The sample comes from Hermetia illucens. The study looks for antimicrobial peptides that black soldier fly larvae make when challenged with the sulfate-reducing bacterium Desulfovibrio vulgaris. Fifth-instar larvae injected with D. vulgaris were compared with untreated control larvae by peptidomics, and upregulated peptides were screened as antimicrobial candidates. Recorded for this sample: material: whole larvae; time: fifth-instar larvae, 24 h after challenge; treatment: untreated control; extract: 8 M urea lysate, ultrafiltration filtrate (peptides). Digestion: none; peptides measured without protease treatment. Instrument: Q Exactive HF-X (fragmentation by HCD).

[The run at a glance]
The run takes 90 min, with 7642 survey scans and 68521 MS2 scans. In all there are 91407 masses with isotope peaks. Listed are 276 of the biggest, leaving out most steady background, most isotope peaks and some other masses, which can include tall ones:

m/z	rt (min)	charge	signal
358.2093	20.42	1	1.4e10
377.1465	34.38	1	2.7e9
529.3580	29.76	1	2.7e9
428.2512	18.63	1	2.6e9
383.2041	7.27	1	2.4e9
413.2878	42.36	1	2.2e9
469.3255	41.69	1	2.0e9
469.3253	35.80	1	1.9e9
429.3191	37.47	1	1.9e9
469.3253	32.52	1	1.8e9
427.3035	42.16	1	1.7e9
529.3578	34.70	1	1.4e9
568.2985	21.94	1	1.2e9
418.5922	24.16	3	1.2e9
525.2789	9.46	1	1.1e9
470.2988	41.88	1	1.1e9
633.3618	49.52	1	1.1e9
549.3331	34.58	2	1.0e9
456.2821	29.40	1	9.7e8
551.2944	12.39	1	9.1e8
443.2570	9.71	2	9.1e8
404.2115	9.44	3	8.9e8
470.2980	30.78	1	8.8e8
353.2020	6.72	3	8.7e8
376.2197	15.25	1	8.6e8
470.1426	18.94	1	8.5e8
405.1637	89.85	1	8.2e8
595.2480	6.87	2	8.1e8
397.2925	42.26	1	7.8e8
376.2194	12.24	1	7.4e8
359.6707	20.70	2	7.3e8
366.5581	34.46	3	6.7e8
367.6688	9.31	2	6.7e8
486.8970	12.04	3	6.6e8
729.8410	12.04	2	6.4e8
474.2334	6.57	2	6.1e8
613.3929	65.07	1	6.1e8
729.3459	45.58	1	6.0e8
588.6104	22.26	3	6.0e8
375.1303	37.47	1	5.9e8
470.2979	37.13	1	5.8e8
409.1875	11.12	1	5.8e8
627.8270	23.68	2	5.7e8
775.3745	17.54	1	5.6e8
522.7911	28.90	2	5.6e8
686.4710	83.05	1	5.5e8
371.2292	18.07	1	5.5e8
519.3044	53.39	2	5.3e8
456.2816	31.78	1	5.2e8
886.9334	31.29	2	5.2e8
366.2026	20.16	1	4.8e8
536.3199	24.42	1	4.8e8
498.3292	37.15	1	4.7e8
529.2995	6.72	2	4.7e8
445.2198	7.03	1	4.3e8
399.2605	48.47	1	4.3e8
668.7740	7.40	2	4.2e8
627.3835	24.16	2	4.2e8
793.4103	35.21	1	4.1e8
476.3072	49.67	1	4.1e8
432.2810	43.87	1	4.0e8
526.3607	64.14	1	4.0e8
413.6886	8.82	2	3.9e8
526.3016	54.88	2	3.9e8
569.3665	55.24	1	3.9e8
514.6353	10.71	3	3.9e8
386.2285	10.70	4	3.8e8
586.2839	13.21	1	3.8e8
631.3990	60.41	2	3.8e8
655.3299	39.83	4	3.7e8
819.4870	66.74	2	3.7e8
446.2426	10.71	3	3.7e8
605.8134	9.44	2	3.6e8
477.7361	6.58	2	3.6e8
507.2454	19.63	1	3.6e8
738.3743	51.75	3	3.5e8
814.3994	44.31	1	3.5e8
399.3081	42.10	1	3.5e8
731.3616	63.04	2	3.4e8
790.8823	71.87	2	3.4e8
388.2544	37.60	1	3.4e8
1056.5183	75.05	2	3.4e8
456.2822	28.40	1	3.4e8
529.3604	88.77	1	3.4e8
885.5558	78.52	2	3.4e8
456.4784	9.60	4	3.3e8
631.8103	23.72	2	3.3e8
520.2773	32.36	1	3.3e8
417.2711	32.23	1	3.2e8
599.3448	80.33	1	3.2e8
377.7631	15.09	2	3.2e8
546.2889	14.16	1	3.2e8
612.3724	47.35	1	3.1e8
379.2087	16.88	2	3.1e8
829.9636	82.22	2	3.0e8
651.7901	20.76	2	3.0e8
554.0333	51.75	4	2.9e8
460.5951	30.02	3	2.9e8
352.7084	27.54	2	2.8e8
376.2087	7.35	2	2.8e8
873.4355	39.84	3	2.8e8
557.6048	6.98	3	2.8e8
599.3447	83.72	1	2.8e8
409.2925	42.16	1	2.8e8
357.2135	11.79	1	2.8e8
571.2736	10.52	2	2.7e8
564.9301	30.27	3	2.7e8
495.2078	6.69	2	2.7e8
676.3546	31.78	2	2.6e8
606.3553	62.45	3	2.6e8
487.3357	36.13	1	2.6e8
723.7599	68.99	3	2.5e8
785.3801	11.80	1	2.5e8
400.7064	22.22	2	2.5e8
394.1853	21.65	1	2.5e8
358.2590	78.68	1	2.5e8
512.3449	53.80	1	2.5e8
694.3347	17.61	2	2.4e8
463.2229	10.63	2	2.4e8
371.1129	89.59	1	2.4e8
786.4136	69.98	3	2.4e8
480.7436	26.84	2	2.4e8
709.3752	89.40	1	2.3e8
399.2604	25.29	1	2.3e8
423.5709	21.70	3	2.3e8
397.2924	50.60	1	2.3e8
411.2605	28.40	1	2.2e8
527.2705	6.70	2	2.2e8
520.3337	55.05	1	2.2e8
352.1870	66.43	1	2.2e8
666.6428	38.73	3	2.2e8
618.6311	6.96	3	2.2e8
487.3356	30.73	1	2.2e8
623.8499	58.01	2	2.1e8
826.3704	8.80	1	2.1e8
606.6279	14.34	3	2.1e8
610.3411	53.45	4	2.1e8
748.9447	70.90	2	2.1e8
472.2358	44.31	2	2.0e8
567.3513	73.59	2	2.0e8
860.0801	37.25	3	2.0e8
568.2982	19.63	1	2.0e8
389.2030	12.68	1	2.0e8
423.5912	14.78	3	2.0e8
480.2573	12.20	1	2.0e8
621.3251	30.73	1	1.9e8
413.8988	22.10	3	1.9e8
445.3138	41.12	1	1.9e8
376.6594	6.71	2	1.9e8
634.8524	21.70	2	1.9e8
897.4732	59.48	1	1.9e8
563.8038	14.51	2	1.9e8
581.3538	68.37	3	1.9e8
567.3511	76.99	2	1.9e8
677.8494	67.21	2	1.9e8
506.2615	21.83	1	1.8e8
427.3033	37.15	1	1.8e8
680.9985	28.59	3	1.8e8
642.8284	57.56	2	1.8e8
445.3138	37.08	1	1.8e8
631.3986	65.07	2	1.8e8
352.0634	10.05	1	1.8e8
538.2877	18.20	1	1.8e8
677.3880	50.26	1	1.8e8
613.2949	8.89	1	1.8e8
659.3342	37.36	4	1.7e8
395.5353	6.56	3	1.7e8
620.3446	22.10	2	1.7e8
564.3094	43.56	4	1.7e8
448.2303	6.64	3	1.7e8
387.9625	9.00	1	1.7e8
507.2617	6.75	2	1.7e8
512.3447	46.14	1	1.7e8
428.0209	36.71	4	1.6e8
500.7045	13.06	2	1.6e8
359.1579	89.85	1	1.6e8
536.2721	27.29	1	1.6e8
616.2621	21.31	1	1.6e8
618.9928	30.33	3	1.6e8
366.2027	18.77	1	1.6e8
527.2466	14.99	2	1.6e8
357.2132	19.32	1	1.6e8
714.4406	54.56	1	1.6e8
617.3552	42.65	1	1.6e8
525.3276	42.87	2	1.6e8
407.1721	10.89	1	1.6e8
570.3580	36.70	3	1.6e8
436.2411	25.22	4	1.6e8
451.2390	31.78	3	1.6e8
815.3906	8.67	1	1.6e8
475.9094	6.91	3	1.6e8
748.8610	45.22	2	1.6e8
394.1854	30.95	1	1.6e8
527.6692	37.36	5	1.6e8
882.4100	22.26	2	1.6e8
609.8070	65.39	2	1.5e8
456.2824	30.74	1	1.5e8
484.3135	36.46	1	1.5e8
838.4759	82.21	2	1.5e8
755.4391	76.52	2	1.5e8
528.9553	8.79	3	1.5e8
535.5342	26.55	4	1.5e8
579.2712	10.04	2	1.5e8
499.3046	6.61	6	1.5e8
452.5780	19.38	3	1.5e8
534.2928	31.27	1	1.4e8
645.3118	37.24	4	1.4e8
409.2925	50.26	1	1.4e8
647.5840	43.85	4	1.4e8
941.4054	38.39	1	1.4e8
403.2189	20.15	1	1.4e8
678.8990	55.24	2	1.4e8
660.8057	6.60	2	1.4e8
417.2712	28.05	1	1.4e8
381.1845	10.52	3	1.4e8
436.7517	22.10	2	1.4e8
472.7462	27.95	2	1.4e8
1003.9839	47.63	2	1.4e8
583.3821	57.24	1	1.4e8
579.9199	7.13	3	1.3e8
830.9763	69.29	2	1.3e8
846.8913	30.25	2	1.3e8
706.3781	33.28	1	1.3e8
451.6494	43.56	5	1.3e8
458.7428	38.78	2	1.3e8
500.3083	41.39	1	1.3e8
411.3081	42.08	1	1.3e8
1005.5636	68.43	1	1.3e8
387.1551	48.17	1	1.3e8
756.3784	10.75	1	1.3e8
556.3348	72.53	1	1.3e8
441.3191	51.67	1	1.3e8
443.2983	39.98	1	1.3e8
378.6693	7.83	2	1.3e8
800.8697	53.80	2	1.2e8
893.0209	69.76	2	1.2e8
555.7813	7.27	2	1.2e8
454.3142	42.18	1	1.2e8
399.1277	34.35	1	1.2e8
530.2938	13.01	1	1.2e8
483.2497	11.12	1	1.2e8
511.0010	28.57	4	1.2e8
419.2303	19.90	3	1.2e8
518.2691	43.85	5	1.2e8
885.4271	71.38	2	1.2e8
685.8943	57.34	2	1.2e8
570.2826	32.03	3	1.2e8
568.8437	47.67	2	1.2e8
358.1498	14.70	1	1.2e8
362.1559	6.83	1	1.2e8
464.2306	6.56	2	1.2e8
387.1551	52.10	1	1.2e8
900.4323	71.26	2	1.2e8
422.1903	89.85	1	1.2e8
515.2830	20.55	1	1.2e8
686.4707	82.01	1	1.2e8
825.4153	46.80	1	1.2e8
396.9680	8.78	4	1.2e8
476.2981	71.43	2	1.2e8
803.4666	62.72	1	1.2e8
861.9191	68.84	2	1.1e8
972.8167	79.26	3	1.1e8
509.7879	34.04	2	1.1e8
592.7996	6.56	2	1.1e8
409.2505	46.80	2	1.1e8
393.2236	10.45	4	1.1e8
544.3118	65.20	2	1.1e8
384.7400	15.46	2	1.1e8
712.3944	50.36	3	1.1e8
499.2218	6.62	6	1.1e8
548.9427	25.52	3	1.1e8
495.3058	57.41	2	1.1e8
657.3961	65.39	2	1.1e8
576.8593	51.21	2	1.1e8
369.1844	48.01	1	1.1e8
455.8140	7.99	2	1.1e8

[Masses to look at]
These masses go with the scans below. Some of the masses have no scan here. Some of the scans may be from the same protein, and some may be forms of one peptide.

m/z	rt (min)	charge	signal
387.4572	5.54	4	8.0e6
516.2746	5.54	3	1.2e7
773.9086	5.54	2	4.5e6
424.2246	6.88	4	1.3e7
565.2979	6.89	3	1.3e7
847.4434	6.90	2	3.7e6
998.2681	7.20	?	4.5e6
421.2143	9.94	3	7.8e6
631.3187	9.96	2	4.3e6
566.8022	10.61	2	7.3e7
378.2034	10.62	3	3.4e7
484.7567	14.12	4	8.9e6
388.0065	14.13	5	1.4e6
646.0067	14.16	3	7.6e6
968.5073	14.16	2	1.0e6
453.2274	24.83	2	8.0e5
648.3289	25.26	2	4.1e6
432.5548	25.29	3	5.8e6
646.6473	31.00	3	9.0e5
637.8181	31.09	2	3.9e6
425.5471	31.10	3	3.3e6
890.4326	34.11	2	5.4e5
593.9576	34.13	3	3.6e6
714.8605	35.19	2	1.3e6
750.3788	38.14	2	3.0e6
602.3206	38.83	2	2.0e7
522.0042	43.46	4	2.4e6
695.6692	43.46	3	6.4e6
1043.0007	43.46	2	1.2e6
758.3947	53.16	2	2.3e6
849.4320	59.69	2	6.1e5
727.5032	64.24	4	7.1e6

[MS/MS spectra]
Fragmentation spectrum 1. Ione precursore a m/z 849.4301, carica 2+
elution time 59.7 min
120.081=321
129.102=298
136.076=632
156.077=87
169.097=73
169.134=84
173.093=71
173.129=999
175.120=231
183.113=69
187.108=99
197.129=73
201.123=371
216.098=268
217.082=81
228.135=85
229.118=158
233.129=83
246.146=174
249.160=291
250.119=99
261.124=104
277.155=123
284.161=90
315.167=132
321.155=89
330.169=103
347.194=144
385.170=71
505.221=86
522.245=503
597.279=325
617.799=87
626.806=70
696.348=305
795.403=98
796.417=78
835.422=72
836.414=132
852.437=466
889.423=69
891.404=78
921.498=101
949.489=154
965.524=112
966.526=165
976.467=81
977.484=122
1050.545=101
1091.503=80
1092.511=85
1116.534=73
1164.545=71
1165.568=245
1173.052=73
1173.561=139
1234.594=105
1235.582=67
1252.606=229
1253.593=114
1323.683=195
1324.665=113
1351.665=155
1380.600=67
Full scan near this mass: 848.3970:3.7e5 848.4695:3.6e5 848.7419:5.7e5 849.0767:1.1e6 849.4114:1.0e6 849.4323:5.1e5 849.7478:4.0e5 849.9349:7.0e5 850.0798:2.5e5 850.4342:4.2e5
Ranked matches:
#1 YLSMRGQLTDSVTNL (very strong)
From: Ferritin (HERILL_LOCUS8193, A0A7R8USN4)
Peak identities:
136.076,Y immonium
228.135,y2-H2O
229.118,y2-NH3
246.146,y2
249.160,a2
277.155,b2
315.167,internal-VTN
330.169,y3-NH3
347.194,y3
617.799,b11-H2O^2+
626.806,b11^2+
836.414,b7
921.498,a8
949.489,b8
1050.545,b9
1165.568,b10
1234.594,b11-H2O
1235.582,b11-NH3
1252.606,b11
1323.683,a12
1351.665,b12

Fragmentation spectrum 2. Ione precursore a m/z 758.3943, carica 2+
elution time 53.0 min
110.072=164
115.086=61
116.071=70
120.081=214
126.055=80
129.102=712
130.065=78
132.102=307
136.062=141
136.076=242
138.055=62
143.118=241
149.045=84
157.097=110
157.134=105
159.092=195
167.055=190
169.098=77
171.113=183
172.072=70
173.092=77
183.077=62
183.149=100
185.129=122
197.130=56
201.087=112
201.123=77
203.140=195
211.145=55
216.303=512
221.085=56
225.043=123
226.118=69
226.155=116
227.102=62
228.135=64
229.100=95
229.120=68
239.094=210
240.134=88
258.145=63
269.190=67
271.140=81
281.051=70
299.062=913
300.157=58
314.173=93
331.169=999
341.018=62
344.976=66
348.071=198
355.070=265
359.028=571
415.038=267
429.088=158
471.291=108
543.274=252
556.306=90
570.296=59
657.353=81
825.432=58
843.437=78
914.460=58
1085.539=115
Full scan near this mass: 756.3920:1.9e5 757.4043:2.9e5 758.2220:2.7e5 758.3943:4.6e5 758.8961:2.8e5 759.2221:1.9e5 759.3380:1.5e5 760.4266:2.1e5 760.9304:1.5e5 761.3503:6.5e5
Ranked matches:
#1 GIEKQTWANGVEAL (very strong)
From: Ferritin (HERILL_LOCUS8193, A0A7R8USN4)
Peak identities:
132.102,y1
143.118,a2
159.092,W immonium
171.113,b2
185.129,y2-H2O
203.140,y2
300.157,b3
314.173,y3-H2O
543.274,b10^2+
556.306,b5
657.353,b6
825.432,b7-H2O
843.437,b7
914.460,b8
1085.539,b10

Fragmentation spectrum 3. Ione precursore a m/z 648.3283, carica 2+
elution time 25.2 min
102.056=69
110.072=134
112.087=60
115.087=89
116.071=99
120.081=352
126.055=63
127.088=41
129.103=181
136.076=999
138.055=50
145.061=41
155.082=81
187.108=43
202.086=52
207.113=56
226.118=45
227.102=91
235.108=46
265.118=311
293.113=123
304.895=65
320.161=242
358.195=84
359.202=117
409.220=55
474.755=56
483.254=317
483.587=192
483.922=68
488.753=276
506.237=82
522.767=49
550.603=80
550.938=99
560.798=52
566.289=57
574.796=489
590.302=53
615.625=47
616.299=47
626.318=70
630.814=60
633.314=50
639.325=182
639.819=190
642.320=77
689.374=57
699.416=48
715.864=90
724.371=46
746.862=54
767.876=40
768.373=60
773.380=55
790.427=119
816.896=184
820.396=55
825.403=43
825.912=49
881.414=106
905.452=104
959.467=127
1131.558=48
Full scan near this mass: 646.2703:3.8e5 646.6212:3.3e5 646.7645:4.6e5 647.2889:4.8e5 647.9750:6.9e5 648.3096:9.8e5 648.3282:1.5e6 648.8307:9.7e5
Ranked matches:
#1 FSRDTVNRPGF (very strong)
From: Ferritin (HERILL_LOCUS8193, A0A7R8USN4)
Peak identities:
112.087,R-NH3 immonium
120.081,F immonium
207.113,a2
235.108,b2
320.161,y3
488.753,b8^2+
506.237,b4
522.767,y9-NH3^2+
574.796,y10^2+
590.302,y5
639.325,p-H2O^2+
639.819,p-NH3^2+
689.374,y6
790.427,y7
820.396,b7
905.452,y8
959.467,b8-NH3
1131.558,y10-NH3

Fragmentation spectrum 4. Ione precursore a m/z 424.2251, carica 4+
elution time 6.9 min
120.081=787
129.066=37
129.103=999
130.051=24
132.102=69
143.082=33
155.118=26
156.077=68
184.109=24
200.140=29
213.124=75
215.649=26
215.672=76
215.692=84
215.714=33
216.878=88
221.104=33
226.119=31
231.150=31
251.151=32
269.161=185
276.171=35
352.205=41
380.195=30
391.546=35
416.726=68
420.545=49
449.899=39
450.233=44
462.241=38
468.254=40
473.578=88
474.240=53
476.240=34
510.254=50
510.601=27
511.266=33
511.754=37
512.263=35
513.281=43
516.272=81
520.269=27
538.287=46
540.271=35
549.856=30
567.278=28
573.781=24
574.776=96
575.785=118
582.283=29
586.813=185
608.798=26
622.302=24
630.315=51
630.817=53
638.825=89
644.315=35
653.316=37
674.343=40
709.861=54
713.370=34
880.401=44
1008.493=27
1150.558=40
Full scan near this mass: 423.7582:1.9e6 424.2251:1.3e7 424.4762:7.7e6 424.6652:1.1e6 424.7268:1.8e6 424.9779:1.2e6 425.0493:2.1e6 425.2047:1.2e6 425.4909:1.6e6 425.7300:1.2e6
Ranked matches:
#1 FKAAKEEREHAQHL (very strong)
From: Ferritin (HERILL_LOCUS8193, A0A7R8USN4)
Peak identities:
120.081,F immonium
132.102,y1
226.119,y4-NH3^2+
251.151,y2-H2O
269.161,y2
276.171,b2
380.195,y3-NH3
449.899,y11^3+
450.233,y11^3+ M+1
468.254,y4
473.578,y12^3+
510.254,y8^2+
516.272,y13^3+
574.776,y9^2+
630.315,y10-NH3^2+
630.817,y10-NH3^2+ M+1
638.825,y10^2+
674.343,y11^2+
709.861,y12^2+
713.370,b12^2+

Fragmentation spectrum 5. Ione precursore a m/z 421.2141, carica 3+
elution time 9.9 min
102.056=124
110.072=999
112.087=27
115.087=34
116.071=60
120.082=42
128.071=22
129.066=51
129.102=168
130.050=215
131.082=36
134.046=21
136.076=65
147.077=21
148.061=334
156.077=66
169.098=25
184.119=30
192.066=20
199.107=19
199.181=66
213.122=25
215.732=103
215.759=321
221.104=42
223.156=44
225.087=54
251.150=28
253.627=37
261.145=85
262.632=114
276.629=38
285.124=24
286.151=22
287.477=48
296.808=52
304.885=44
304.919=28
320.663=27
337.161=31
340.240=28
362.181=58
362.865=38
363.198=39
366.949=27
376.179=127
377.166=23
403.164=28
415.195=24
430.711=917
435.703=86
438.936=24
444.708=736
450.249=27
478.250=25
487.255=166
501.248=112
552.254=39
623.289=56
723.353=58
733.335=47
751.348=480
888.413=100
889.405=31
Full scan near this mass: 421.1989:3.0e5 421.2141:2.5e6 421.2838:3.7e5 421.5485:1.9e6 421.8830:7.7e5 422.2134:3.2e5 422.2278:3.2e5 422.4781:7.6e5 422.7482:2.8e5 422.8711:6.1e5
Ranked matches:
#1 EREHAQHLIE (very strong)
From: Ferritin (HERILL_LOCUS8193, A0A7R8USN4)
Peak identities:
102.056,a1
110.072,H immonium
112.087,R-NH3 immonium
130.050,y1-H2O
148.061,y1
223.156,internal-HL-CO
251.150,internal-HL
261.145,y2
276.629,b4^2+
286.151,b2
337.161,internal-HAQ
376.179,b6^2+
415.195,b3
435.703,b7-H2O^2+
444.708,b7^2+
450.249,internal-AQHL
501.248,b8^2+
552.254,b4
623.289,b5
723.353,a6
733.335,b6-H2O
751.348,b6
888.413,b7

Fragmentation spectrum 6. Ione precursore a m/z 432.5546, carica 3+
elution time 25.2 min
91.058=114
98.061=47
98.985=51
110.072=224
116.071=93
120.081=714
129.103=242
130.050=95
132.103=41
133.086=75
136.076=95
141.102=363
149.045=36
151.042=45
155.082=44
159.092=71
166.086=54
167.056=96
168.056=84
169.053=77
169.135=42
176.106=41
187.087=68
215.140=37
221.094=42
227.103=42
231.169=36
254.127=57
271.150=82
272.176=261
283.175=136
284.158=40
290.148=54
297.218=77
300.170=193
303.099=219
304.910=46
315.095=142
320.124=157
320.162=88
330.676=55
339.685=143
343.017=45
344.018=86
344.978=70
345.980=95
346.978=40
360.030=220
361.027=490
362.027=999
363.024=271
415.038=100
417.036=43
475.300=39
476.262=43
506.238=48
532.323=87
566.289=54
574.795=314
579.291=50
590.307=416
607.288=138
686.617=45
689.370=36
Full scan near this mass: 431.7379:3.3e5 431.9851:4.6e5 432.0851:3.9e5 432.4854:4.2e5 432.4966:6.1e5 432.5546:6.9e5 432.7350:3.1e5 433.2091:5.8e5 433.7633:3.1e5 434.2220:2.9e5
Same neutral mass as scan 3, in a different charge state and at about the same time. Recurring here: scan 3's b4, y3, y5, y6 and y10^2+.
Ranked matches:
#1 FSRDTVNRPGF (very strong)
From: Ferritin (HERILL_LOCUS8193, A0A7R8USN4)
Peak identities:
120.081,F immonium
166.086,y1
320.162,y3
476.262,y4
506.238,b4
574.795,y10^2+
579.291,a5
590.307,y5
607.288,b5
689.370,y6

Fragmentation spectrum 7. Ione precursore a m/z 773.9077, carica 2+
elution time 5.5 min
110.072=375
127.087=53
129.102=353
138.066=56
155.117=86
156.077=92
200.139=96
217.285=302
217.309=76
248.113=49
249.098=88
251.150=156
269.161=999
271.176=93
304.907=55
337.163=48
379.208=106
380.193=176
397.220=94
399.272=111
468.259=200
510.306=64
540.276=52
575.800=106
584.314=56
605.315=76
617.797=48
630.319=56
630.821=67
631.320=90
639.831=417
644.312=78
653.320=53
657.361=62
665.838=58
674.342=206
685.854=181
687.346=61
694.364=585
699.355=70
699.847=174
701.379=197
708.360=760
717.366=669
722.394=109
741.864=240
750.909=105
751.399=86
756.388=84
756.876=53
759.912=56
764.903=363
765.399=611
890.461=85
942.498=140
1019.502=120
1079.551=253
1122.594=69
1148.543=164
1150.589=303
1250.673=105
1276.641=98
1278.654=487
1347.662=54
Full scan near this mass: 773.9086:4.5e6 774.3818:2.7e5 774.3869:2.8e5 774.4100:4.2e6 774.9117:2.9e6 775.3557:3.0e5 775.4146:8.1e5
Relative to scan 4, this peptide measures about 147.07 Da lighter. Shared peaks include that scan's y2, y4 and y11^2+. Moved by the same mass, divided by the ion's charge: that scan's b12^2+ to 639.831 (b11^2+ here).
Ranked matches:
#1 KAAKEEREHAQHL (very strong)
From: Ferritin (HERILL_LOCUS8193, A0A7R8USN4)
Peak identities:
110.072,H immonium
200.139,b2
251.150,y2-H2O
269.161,y2
271.176,b3
337.163,internal-HAQ
379.208,y3-H2O
380.193,y3-NH3
397.220,y3
399.272,b4
468.259,y4
510.306,b5-H2O
575.800,b10^2+
605.315,y5
630.821,b11-H2O^2+
631.320,b11-NH3^2+
639.831,b11^2+
657.361,b6
674.342,y11^2+
699.355,b12-H2O^2+
699.847,b12-NH3^2+
708.360,b12^2+
764.903,p-H2O^2+
765.399,p-NH3^2+
890.461,y7
942.498,b8
1019.502,y8
1079.551,b9
1122.594,a10
1148.543,y9
1150.589,b10
1276.641,y10
1278.654,b11

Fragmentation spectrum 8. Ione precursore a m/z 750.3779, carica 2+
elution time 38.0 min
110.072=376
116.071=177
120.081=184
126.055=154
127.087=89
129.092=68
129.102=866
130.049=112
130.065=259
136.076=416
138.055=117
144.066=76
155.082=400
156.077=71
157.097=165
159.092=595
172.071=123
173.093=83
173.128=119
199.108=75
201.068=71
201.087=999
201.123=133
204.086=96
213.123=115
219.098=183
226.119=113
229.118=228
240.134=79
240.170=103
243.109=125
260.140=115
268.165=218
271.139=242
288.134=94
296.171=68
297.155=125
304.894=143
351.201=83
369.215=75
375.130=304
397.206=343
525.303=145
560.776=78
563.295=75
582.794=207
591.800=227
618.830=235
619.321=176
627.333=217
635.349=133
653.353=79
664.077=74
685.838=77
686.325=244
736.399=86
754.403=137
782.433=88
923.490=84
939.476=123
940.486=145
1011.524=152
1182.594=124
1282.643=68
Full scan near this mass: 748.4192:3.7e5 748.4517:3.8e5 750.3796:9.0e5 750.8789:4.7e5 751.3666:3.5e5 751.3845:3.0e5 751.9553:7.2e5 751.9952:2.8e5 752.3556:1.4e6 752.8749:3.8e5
Ranked matches:
#1 PGIEKQTWANGVEA (very strong)
From: Ferritin (HERILL_LOCUS8193, A0A7R8USN4)
Peak identities:
127.087,a2
155.082,b2
159.092,W immonium
201.087,y2-H2O
219.098,y2
240.170,a3
243.109,internal-ANG
268.165,b3
271.139,internal-NGV
369.215,a4
397.206,b4
525.303,b5
563.295,b10^2+
582.794,b11-H2O^2+
591.800,b11^2+
635.349,b6-H2O
653.353,b6
736.399,b7-H2O
754.403,b7
940.486,b8
1011.524,b9
1182.594,b11

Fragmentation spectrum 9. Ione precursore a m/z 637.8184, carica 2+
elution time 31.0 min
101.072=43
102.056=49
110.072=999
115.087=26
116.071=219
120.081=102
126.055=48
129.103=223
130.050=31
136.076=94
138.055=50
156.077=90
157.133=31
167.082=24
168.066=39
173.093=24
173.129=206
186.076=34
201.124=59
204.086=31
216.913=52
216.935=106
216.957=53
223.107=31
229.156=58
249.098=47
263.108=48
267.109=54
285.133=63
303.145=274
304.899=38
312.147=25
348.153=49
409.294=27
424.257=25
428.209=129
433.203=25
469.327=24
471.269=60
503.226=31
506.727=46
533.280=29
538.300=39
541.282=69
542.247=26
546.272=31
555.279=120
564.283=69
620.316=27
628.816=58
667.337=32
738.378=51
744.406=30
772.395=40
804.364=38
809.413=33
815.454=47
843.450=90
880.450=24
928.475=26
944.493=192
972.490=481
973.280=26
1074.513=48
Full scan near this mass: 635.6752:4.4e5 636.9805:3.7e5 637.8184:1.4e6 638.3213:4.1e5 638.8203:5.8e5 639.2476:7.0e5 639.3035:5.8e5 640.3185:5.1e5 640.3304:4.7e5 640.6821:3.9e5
Ranked matches:
#1 TVNRPGFAEHF (very strong)
From: Ferritin (HERILL_LOCUS8193, A0A7R8USN4)
Peak identities:
102.056,E immonium
110.072,H immonium
120.081,F immonium
173.129,a2
201.124,b2
249.098,internal-EH-H2O
267.109,internal-EH
285.133,y2-H2O
303.145,y2
348.153,internal-FAE
471.269,b4
503.226,y4
546.272,b10-H2O^2+
555.279,b10^2+
628.816,p-H2O^2+
804.364,y7
815.454,a8
843.450,b8
944.493,a9
972.490,b9
1074.513,y9

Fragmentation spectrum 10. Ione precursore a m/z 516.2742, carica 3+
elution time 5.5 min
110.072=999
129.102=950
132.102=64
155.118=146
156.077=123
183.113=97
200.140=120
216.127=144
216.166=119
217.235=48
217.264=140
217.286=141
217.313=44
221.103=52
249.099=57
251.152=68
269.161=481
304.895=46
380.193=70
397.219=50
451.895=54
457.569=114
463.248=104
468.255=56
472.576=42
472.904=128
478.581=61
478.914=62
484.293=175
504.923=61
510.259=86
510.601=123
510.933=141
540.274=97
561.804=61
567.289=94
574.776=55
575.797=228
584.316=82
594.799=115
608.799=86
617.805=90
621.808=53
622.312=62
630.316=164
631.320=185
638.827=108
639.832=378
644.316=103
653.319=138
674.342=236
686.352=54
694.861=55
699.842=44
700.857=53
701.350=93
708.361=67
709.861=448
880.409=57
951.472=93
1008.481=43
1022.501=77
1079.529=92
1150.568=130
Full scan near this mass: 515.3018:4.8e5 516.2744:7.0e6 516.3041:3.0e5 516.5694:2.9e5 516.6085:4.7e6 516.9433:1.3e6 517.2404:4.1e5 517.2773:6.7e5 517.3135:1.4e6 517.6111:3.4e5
The same neutral mass as scan 7, at another charge and at about the same time. Shared peaks include scan 7's b2, b10^2+, b11^2+, b12^2+, y2, y3, y4 and y11^2+.
Ranked matches:
#1 KAAKEEREHAQHL (very strong)
From: Ferritin (HERILL_LOCUS8193, A0A7R8USN4)
Peak identities:
110.072,H immonium
132.102,y1
183.113,b2-NH3
200.140,b2
251.152,y2-H2O
269.161,y2
380.193,y3-NH3
397.219,y3
468.255,y4
510.259,y8^2+
510.601,p-NH3^3+
510.933,p-NH3^3+ M+1
567.289,b10-NH3^2+
574.776,y9^2+
575.797,b10^2+
630.316,y10-NH3^2+
631.320,b11-NH3^2+
638.827,y10^2+
639.832,b11^2+
674.342,y11^2+
699.842,b12-NH3^2+
700.857,y12-H2O^2+
701.350,y12-NH3^2+
708.361,b12^2+
709.861,y12^2+

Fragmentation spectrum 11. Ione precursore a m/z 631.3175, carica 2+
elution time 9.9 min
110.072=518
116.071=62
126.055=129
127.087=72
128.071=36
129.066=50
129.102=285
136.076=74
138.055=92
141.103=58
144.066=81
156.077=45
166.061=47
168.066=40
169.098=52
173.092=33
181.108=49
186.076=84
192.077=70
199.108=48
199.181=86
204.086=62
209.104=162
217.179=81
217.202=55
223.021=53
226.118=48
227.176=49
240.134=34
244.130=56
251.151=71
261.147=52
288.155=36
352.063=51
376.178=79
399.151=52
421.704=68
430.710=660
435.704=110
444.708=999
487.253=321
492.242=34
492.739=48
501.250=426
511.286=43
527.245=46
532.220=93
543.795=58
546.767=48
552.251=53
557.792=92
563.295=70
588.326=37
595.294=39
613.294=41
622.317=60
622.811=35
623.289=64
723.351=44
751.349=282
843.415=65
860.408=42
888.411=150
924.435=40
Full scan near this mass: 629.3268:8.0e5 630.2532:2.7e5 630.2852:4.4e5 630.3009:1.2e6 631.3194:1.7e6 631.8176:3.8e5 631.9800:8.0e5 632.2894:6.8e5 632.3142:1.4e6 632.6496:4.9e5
The same neutral mass as scan 5, at another charge and at about the same time. Shared peaks include that scan's b4, b5, b6, b6^2+, b7, b7^2+, b8^2+ and y2.
Ranked matches:
#1 EREHAQHLIE (strong)
From: Ferritin (HERILL_LOCUS8193, A0A7R8USN4)
Peak identities:
110.072,H immonium
181.108,internal-HA-CO
199.181,internal-LI-CO
209.104,internal-HA
227.176,internal-LI
251.151,internal-HL
261.147,y2
376.178,b6^2+
435.704,b7-H2O^2+
444.708,b7^2+
492.242,b8-H2O^2+
492.739,b8-NH3^2+
501.250,b8^2+
511.286,y4
552.251,b4
557.792,b9^2+
595.294,a5
622.317,p-H2O^2+
622.811,p-NH3^2+
623.289,b5
723.351,a6
751.349,b6
860.408,a7
888.411,b7

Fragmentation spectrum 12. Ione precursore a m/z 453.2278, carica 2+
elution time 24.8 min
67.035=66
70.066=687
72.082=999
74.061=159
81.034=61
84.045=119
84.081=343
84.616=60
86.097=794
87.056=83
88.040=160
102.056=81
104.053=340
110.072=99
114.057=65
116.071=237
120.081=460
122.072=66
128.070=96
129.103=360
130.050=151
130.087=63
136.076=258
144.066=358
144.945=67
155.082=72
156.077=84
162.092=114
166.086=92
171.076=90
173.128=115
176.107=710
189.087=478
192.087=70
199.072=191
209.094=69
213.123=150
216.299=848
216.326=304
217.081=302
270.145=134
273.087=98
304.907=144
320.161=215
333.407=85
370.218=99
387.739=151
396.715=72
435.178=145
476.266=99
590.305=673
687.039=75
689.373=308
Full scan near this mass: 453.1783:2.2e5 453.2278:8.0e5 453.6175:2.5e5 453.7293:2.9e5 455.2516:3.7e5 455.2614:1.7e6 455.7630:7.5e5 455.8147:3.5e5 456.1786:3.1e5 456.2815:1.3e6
Compared with scan 6, the neutral mass is about 390.20 Da lighter. The peaks in common include scan 6's y1, y3, y4, y5 and y6. Shifted by that mass: scan 6's b5 to 217.081 (b2 here).
Ranked matches:
#1 DTVNRPGF (strong)
From: Ferritin (HERILL_LOCUS8193, A0A7R8USN4)
Peak identities:
70.066,P immonium
72.082,V immonium
74.061,T immonium
87.056,N immonium
88.040,a1
120.081,F immonium
166.086,y1
189.087,a2
199.072,b2-H2O
217.081,b2
320.161,y3
370.218,internal-VNR
476.266,y4
590.305,y5
689.373,y6

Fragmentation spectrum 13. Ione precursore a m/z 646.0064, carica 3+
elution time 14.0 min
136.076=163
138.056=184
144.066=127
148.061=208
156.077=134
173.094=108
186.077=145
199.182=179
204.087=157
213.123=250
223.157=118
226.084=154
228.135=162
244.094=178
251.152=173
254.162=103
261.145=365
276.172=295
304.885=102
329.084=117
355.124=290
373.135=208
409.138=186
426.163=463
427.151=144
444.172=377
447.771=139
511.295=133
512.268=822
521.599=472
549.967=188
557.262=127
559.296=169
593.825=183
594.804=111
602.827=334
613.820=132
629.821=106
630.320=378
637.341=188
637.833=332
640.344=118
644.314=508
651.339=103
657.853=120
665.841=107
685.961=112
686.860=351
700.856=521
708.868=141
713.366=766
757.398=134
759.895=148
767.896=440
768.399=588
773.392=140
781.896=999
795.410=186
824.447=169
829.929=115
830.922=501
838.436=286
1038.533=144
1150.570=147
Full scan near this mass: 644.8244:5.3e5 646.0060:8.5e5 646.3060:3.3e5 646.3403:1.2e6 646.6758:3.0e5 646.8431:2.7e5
Relative to scan 4, this peptide measures about 242.13 Da heavier. Shared peaks include scan 4's b2 and b12^2+. Shifted by that mass, divided by the ion's charge: scan 4's y2 to 511.295 (y4 here), y10^2+ to 759.895 (y12^2+ here), y11^2+ to 795.410 (y13^2+ here), y12^2+ to 830.922 (y14^2+ here).
Ranked matches:
#1 FKAAKEEREHAQHLIE (very strong)
From: Ferritin (HERILL_LOCUS8193, A0A7R8USN4)
Peak identities:
148.061,y1
261.145,y2
276.172,b2
511.295,y4
613.820,b10^2+
713.366,b12^2+
759.895,y12^2+
773.392,b13-NH3^2+
781.896,b13^2+
795.410,y13^2+
829.929,b14-NH3^2+
830.922,y14^2+
838.436,b14^2+

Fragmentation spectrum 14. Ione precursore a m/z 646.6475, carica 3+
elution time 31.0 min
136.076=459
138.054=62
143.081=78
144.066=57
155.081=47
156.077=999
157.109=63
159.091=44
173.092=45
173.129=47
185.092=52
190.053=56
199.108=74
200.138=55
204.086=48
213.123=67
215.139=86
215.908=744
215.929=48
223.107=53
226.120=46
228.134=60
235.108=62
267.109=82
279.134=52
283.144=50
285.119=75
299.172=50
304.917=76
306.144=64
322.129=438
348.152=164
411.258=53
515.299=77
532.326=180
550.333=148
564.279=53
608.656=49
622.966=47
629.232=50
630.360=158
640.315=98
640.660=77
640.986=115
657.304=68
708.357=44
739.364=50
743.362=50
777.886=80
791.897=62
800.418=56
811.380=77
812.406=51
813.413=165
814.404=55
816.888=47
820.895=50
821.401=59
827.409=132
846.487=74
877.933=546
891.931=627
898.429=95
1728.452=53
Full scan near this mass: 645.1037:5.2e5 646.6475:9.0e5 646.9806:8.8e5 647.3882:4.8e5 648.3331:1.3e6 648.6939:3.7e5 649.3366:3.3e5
Ranked matches:
#1 AAYFSRDTVNRPGFAEH (very strong)
From: Ferritin (HERILL_LOCUS8193, A0A7R8USN4)
Peak identities:
136.076,Y immonium
143.081,b2
156.077,y1
267.109,y2-H2O
285.119,y2
306.144,b3
348.152,internal-FAE
564.279,y10^2+
622.966,y16^3+
657.304,y6
743.362,y13^2+
791.897,b14^2+
811.380,b7
816.888,y14^2+
827.409,b15^2+
891.931,b16^2+
898.429,y15^2+

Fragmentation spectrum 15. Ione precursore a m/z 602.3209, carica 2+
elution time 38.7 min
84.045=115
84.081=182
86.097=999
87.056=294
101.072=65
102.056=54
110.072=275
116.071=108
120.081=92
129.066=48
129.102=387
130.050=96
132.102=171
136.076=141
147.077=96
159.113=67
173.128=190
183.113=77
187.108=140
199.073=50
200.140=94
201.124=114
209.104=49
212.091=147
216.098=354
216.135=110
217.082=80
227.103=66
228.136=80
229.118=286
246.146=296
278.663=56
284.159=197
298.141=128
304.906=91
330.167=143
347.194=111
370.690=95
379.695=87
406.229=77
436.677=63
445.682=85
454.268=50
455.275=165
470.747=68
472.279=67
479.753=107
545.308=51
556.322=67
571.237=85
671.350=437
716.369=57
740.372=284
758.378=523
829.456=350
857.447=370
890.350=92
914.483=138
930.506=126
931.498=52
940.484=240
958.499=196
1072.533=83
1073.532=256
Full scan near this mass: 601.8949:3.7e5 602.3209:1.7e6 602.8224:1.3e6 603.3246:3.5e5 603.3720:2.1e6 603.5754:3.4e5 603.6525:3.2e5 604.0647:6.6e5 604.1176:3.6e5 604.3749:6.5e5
Relative to scan 1, the neutral mass is about 494.22 Da lighter. Shared peaks include scan 1's y2 and y3. Moved by the same mass, divided by the ion's charge: scan 1's b8 to 455.275 (b4 here), b9 to 556.322 (b5 here), b10 to 671.350 (b6 here), b11 to 758.378 (b7 here), b11^2+ to 379.695 (b7^2+ here).
Ranked matches:
#1 RGQLTDSVTNL (very strong)
From: Ferritin (HERILL_LOCUS8193, A0A7R8USN4)
Peak identities:
84.045,Q-NH3 immonium
86.097,L/I immonium
87.056,N immonium
101.072,Q immonium
132.102,y1
159.113,internal-SV-CO
173.128,internal-VT-CO
183.113,internal-VT-H2O
187.108,internal-SV
199.073,internal-TD-H2O
201.124,internal-VT
216.098,internal-TN
217.082,internal-TD
228.136,y2-H2O
229.118,y2-NH3
246.146,y2
278.663,b5^2+
330.167,y3-NH3
347.194,y3
370.690,b7-H2O^2+
379.695,b7^2+
455.275,b4
470.747,b9-H2O^2+
479.753,b9^2+
556.322,b5
671.350,b6
740.372,b7-H2O
758.378,b7
829.456,a8
857.447,b8
930.506,a9
940.484,b9-H2O
958.499,b9
1072.533,b10

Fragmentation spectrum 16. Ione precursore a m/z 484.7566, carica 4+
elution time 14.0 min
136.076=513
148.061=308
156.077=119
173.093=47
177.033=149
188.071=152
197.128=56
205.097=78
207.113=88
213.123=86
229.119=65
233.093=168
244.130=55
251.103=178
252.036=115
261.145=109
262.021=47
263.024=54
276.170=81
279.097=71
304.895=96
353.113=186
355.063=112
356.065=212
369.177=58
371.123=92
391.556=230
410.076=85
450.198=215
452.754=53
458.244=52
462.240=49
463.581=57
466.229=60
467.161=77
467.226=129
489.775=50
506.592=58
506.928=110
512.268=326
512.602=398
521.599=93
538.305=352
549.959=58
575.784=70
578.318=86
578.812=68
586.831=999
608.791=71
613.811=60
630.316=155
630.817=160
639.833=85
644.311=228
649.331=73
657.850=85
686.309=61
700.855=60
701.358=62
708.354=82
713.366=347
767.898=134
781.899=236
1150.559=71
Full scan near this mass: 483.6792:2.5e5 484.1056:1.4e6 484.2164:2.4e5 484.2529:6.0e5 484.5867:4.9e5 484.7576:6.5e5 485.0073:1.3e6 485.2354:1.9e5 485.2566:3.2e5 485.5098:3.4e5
Same neutral mass as scan 13, in a different charge state and at about the same time. Shared peaks include that scan's b2, b12^2+, b13^2+, y1 and y2.
Ranked matches:
#1 FKAAKEEREHAQHLIE (very strong)
From: Ferritin (HERILL_LOCUS8193, A0A7R8USN4)
Peak identities:
148.061,y1
261.145,y2
276.170,b2
506.928,y12^3+
521.599,b13^3+
649.331,b11^2+
713.366,b12^2+
781.899,b13^2+

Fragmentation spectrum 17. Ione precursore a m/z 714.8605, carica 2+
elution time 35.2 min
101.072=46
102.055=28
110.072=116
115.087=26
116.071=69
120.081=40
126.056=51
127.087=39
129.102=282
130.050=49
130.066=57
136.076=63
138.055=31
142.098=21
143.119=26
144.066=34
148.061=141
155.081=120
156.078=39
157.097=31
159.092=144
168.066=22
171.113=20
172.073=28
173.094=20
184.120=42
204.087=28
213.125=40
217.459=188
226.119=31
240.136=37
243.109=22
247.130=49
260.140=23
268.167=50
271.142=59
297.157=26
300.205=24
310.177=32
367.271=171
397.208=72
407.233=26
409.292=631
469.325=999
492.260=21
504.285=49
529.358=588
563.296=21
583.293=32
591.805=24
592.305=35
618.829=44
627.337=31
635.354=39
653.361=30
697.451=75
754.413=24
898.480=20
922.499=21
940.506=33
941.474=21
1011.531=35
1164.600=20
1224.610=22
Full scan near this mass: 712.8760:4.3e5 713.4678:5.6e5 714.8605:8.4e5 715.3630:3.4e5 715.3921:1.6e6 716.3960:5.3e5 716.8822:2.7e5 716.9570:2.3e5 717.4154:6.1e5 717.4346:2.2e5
Against scan 8, this peptide measures about 71.03 Da lighter. Recurring here: scan 8's b3, b4, b6, b7, b8, b9, b10^2+ and b11^2+. Moved by the same mass: that scan's y2 to 148.061 (y1 here).
Ranked matches:
#1 PGIEKQTWANGVE (very strong)
From: Ferritin (HERILL_LOCUS8193, A0A7R8USN4)
Peak identities:
101.072,Q immonium
102.055,E immonium
127.087,a2
130.050,y1-H2O
148.061,y1
155.081,b2
159.092,W immonium
247.130,y2
268.167,b3
397.208,b4
563.296,b10^2+
583.293,b11-NH3^2+
591.805,b11^2+
592.305,b11^2+ M+1
635.354,b6-H2O
653.361,b6
754.413,b7
922.499,b8-H2O
940.506,b8
1011.531,b9
1164.600,b11-H2O

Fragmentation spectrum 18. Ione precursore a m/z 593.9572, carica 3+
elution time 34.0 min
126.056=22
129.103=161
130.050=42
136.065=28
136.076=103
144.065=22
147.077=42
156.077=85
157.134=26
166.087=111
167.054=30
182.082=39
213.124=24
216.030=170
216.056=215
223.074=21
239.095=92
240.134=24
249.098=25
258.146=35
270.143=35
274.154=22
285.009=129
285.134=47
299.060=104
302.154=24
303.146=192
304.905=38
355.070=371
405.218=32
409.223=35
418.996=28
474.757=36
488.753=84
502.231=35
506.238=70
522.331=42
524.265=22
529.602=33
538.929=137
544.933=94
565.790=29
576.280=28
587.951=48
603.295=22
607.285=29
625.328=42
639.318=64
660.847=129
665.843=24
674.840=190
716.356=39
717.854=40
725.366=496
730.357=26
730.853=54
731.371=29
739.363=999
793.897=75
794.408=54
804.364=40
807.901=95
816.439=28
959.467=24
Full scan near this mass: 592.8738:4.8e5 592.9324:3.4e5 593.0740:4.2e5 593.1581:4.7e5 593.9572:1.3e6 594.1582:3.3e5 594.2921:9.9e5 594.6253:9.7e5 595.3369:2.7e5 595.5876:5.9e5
Compared with scan 3, the neutral mass is about 484.21 Da heavier. Shared peaks include that scan's b4 and b8^2+. Moved by the same mass: that scan's y3 to 804.364 (y7 here).
Ranked matches:
#1 FSRDTVNRPGFAEHF (very strong)
From: Ferritin (HERILL_LOCUS8193, A0A7R8USN4)
Peak identities:
166.087,y1
285.134,y2-H2O
303.146,y2
488.753,b8^2+
502.231,internal-PGFAE
506.238,b4
544.933,y14^3+
565.790,b10^2+
587.951,p-H2O^3+
607.285,b5
639.318,b11^2+
665.843,b12-H2O^2+
674.840,b12^2+
730.357,b13-H2O^2+
730.853,b13-NH3^2+
739.363,b13^2+
804.364,y7
807.901,b14^2+
959.467,b8-NH3

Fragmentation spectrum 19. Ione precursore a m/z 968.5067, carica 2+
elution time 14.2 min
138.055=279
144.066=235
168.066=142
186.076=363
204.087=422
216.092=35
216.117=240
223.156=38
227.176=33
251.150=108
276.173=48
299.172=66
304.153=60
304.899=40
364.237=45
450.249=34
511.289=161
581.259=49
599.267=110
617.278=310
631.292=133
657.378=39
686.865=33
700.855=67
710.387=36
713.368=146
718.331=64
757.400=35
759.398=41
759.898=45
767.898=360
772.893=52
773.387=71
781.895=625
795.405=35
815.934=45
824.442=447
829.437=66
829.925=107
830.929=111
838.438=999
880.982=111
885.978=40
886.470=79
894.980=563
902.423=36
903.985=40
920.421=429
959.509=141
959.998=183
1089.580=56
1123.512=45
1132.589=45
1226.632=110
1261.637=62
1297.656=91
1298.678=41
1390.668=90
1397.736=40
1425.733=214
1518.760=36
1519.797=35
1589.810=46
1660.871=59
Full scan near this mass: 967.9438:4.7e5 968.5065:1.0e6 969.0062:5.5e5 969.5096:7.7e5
The same neutral mass as scan 13, in a different charge state and at about the same time. Recurring here: scan 13's b2, b12^2+, b13^2+, b14^2+, y4, y12^2+, y13^2+ and y14^2+.
Ranked matches:
#1 FKAAKEEREHAQHLIE (very strong)
From: Ferritin (HERILL_LOCUS8193, A0A7R8USN4)
Peak identities:
223.156,internal-HL-CO
227.176,internal-LI
251.150,internal-HL
276.173,b2
364.237,internal-HLI
450.249,internal-AQHL
511.289,y4
657.378,b6-H2O
710.387,y6
713.368,b12^2+
759.898,y12^2+
772.893,b13-H2O^2+
773.387,b13-NH3^2+
781.895,b13^2+
795.405,y13^2+
829.437,y7-H2O
829.925,b14-NH3^2+
830.929,y14^2+
838.438,b14^2+
885.978,b15-H2O^2+
886.470,b15-NH3^2+
894.980,b15^2+
959.509,p-H2O^2+
959.998,p-NH3^2+
1089.580,b9
1132.589,y9
1226.632,b10
1261.637,y10
1297.656,b11
1390.668,y11
1397.736,a12
1425.733,b12
1518.760,y12
1589.810,y13
1660.871,y14

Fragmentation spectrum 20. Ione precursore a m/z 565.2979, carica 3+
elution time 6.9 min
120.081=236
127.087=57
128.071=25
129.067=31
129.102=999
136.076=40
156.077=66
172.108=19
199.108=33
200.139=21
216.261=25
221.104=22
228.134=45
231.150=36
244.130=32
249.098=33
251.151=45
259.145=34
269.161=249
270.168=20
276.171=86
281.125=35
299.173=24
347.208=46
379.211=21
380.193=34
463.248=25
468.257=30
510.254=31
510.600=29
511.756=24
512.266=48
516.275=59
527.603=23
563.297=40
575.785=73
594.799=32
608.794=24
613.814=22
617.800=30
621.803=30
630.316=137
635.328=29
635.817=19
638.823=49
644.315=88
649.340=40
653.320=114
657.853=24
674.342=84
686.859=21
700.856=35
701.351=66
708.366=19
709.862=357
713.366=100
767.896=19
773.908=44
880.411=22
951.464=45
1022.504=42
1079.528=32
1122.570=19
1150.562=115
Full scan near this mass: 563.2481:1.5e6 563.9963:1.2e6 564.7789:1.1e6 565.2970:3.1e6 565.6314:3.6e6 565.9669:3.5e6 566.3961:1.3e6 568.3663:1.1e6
Same neutral mass as scan 4, in a different charge state and at about the same time. The peaks in common include that scan's b12^2+, y2, y4, y8^2+, y10^2+, y11^2+, y12^2+ and y13^3+.
Ranked matches:
#1 FKAAKEEREHAQHL (very strong)
From: Ferritin (HERILL_LOCUS8193, A0A7R8USN4)
Peak identities:
120.081,F immonium
251.151,y2-H2O
259.145,b2-NH3
269.161,y2
276.171,b2
347.208,b3
379.211,y3-H2O
380.193,y3-NH3
468.257,y4
510.254,y8^2+
516.275,y13^3+
613.814,b10^2+
630.316,y10-NH3^2+
638.823,y10^2+
649.340,b11^2+
674.342,y11^2+
700.856,y12-H2O^2+
701.351,y12-NH3^2+
709.862,y12^2+
713.366,b12^2+
773.908,y13^2+

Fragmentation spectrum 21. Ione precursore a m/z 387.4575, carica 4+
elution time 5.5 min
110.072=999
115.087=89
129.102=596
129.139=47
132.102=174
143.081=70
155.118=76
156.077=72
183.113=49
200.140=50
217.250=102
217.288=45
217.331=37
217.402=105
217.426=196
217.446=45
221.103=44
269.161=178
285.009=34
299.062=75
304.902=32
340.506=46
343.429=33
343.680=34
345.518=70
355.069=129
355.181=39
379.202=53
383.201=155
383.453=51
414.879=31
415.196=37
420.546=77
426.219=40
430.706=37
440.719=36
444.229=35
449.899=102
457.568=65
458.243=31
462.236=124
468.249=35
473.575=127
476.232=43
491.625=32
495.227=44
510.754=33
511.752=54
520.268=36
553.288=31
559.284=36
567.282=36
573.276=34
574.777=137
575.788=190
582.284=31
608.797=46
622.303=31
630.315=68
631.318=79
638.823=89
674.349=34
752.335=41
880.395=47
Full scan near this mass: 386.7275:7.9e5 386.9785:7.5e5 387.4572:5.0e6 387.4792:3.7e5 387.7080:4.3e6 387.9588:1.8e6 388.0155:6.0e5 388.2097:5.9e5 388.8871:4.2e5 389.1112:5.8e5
Same neutral mass as scan 7, at another charge and at about the same time. Shared peaks include scan 7's b2, y2, y4 and y11^2+.
Ranked matches:
#1 KAAKEEREHAQHL (very strong)
From: Ferritin (HERILL_LOCUS8193, A0A7R8USN4)
Peak identities:
110.072,H immonium
115.087,internal-AA-CO
132.102,y1
143.081,internal-AA
183.113,b2-NH3
200.140,b2
269.161,y2
340.506,y8^3+
383.201,p-NH3^4+
383.453,p-NH3^4+ M+1
415.196,internal-EER
426.219,y10^3+
449.899,y11^3+
468.249,y4
473.575,y12^3+
567.282,b10-NH3^2+
574.777,y9^2+
630.315,y10-NH3^2+
631.318,b11-NH3^2+
638.823,y10^2+
674.349,y11^2+

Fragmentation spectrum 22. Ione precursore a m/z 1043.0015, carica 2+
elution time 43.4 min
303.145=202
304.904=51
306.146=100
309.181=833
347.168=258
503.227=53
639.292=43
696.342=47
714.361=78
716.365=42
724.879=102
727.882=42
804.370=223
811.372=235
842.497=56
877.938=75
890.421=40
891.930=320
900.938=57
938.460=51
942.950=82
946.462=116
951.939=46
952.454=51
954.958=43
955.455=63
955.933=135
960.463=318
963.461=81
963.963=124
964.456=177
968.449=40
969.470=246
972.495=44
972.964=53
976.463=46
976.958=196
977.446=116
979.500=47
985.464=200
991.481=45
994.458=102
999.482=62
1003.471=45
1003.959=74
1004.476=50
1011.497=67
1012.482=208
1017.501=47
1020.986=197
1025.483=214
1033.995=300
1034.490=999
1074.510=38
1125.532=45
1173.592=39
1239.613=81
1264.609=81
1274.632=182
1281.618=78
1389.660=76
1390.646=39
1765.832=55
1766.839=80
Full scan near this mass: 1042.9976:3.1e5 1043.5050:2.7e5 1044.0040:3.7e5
Against scan 14, the neutral mass is about 147.07 Da heavier. Recurring here: scan 14's b3, b7 and b16^2+. Shifted by that mass, divided by the ion's charge: scan 14's y1 to 303.145 (y2 here), y6 to 804.370 (y7 here), y14^2+ to 890.421 (y15^2+ here).
Ranked matches:
#1 AAYFSRDTVNRPGFAEHF (very strong)
From: Ferritin (HERILL_LOCUS8193, A0A7R8USN4)
Peak identities:
303.145,y2
306.146,b3
503.227,y4
639.292,internal-PGFAEH
696.342,b6
804.370,y7
811.372,b7
890.421,y15^2+
891.930,b16^2+
951.939,b17-NH3^2+
960.463,y8
963.461,y16-NH3^2+
963.963,y16-NH3^2+ M+1
964.456,y16-NH3^2+ M+2
994.458,b9-NH3
1011.497,b9
1033.995,p-H2O^2+
1034.490,p-NH3^2+
1074.510,y9
1125.532,b10
1173.592,y10
1264.609,b11-NH3
1274.632,y11
1281.618,b11
1389.660,y12
1765.832,b16-NH3
1766.839,b16-NH3 M+1

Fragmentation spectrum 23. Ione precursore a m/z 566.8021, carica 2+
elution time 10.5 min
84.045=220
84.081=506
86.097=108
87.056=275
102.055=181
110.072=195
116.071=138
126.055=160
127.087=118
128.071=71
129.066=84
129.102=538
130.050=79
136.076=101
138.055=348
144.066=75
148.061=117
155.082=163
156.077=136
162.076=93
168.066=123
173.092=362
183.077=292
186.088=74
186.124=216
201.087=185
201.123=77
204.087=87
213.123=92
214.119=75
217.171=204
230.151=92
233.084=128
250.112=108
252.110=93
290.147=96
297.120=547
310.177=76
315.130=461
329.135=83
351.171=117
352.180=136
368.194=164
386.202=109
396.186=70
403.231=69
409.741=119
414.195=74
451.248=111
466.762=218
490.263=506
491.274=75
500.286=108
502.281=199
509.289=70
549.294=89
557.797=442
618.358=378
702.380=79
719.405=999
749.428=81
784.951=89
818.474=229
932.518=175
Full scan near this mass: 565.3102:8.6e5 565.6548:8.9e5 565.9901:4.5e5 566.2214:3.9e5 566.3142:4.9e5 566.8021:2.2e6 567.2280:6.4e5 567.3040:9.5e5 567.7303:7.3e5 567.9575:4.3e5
Ranked matches:
#1 EANVTKSIRD (very strong)
From: Ferritin (HERILL_LOCUS8193, A0A7R8USN4)
Peak identities:
84.045,E-H2O immonium
84.081,K-NH3 immonium
86.097,L/I immonium
87.056,N immonium
102.055,a1
173.092,a2
183.077,b2-H2O
186.088,internal-AN
186.124,internal-NV-CO
201.087,b2
201.123,internal-VT
214.119,internal-NV
230.151,internal-TK
290.147,y2
297.120,b3-H2O
315.130,b3
386.202,y3-NH3
396.186,b4-H2O
403.231,y3
409.741,y7^2+
414.195,b4
466.762,y8^2+
490.263,y4
491.274,b9-H2O^2+
500.286,b9^2+
502.281,y9^2+
557.797,p-H2O^2+
618.358,y5
702.380,y6-NH3
719.405,y6
818.474,y7
932.518,y8

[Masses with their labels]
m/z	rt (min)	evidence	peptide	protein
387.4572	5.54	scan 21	KAAKEEREHAQHL	Ferritin (A0A7R8USN4)
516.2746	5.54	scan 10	KAAKEEREHAQHL	Ferritin (A0A7R8USN4)
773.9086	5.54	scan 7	KAAKEEREHAQHL	Ferritin (A0A7R8USN4)
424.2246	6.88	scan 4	FKAAKEEREHAQHL	Ferritin (A0A7R8USN4)
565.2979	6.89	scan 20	FKAAKEEREHAQHL	Ferritin (A0A7R8USN4)
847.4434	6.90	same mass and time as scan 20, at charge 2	FKAAKEEREHAQHL	Ferritin (A0A7R8USN4)
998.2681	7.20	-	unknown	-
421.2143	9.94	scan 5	EREHAQHLIE	Ferritin (A0A7R8USN4)
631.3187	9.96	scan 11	EREHAQHLIE	Ferritin (A0A7R8USN4)
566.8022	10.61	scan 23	EANVTKSIRD	Ferritin (A0A7R8USN4)
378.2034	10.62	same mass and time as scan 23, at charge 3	EANVTKSIRD	Ferritin (A0A7R8USN4)
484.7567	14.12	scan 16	FKAAKEEREHAQHLIE	Ferritin (A0A7R8USN4)
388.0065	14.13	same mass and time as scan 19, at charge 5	FKAAKEEREHAQHLIE	Ferritin (A0A7R8USN4)
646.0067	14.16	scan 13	FKAAKEEREHAQHLIE	Ferritin (A0A7R8USN4)
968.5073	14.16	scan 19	FKAAKEEREHAQHLIE	Ferritin (A0A7R8USN4)
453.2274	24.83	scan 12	DTVNRPGF	Ferritin (A0A7R8USN4)
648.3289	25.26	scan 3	FSRDTVNRPGF	Ferritin (A0A7R8USN4)
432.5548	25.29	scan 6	FSRDTVNRPGF	Ferritin (A0A7R8USN4)
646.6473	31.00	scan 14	AAYFSRDTVNRPGFAEH	Ferritin (A0A7R8USN4)
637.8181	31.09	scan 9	TVNRPGFAEHF	Ferritin (A0A7R8USN4)
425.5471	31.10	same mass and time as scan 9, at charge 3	TVNRPGFAEHF	Ferritin (A0A7R8USN4)
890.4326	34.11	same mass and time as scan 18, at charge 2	FSRDTVNRPGFAEHF	Ferritin (A0A7R8USN4)
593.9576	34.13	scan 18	FSRDTVNRPGFAEHF	Ferritin (A0A7R8USN4)
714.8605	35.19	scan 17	PGIEKQTWANGVE	Ferritin (A0A7R8USN4)
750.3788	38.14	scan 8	PGIEKQTWANGVEA	Ferritin (A0A7R8USN4)
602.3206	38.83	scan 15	RGQLTDSVTNL	Ferritin (A0A7R8USN4)
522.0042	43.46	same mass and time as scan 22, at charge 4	AAYFSRDTVNRPGFAEHF	Ferritin (A0A7R8USN4)
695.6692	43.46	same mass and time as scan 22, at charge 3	AAYFSRDTVNRPGFAEHF	Ferritin (A0A7R8USN4)
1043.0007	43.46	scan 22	AAYFSRDTVNRPGFAEHF	Ferritin (A0A7R8USN4)
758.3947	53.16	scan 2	GIEKQTWANGVEAL	Ferritin (A0A7R8USN4)
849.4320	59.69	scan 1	YLSMRGQLTDSVTNL	Ferritin (A0A7R8USN4)
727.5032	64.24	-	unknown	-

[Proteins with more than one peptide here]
- Scans 1, 2, 3, 4, 5, 6, 7, 8, 9, 10, 11, 12, 13, 14, 15, 16, 17, 18, 19, 20, 21, 22 and 23: 16 peptides of Ferritin (HERILL_LOCUS8193, A0A7R8USN4). These scans cover residues 62-110, 114-128 and 135-144 of its 205 residues.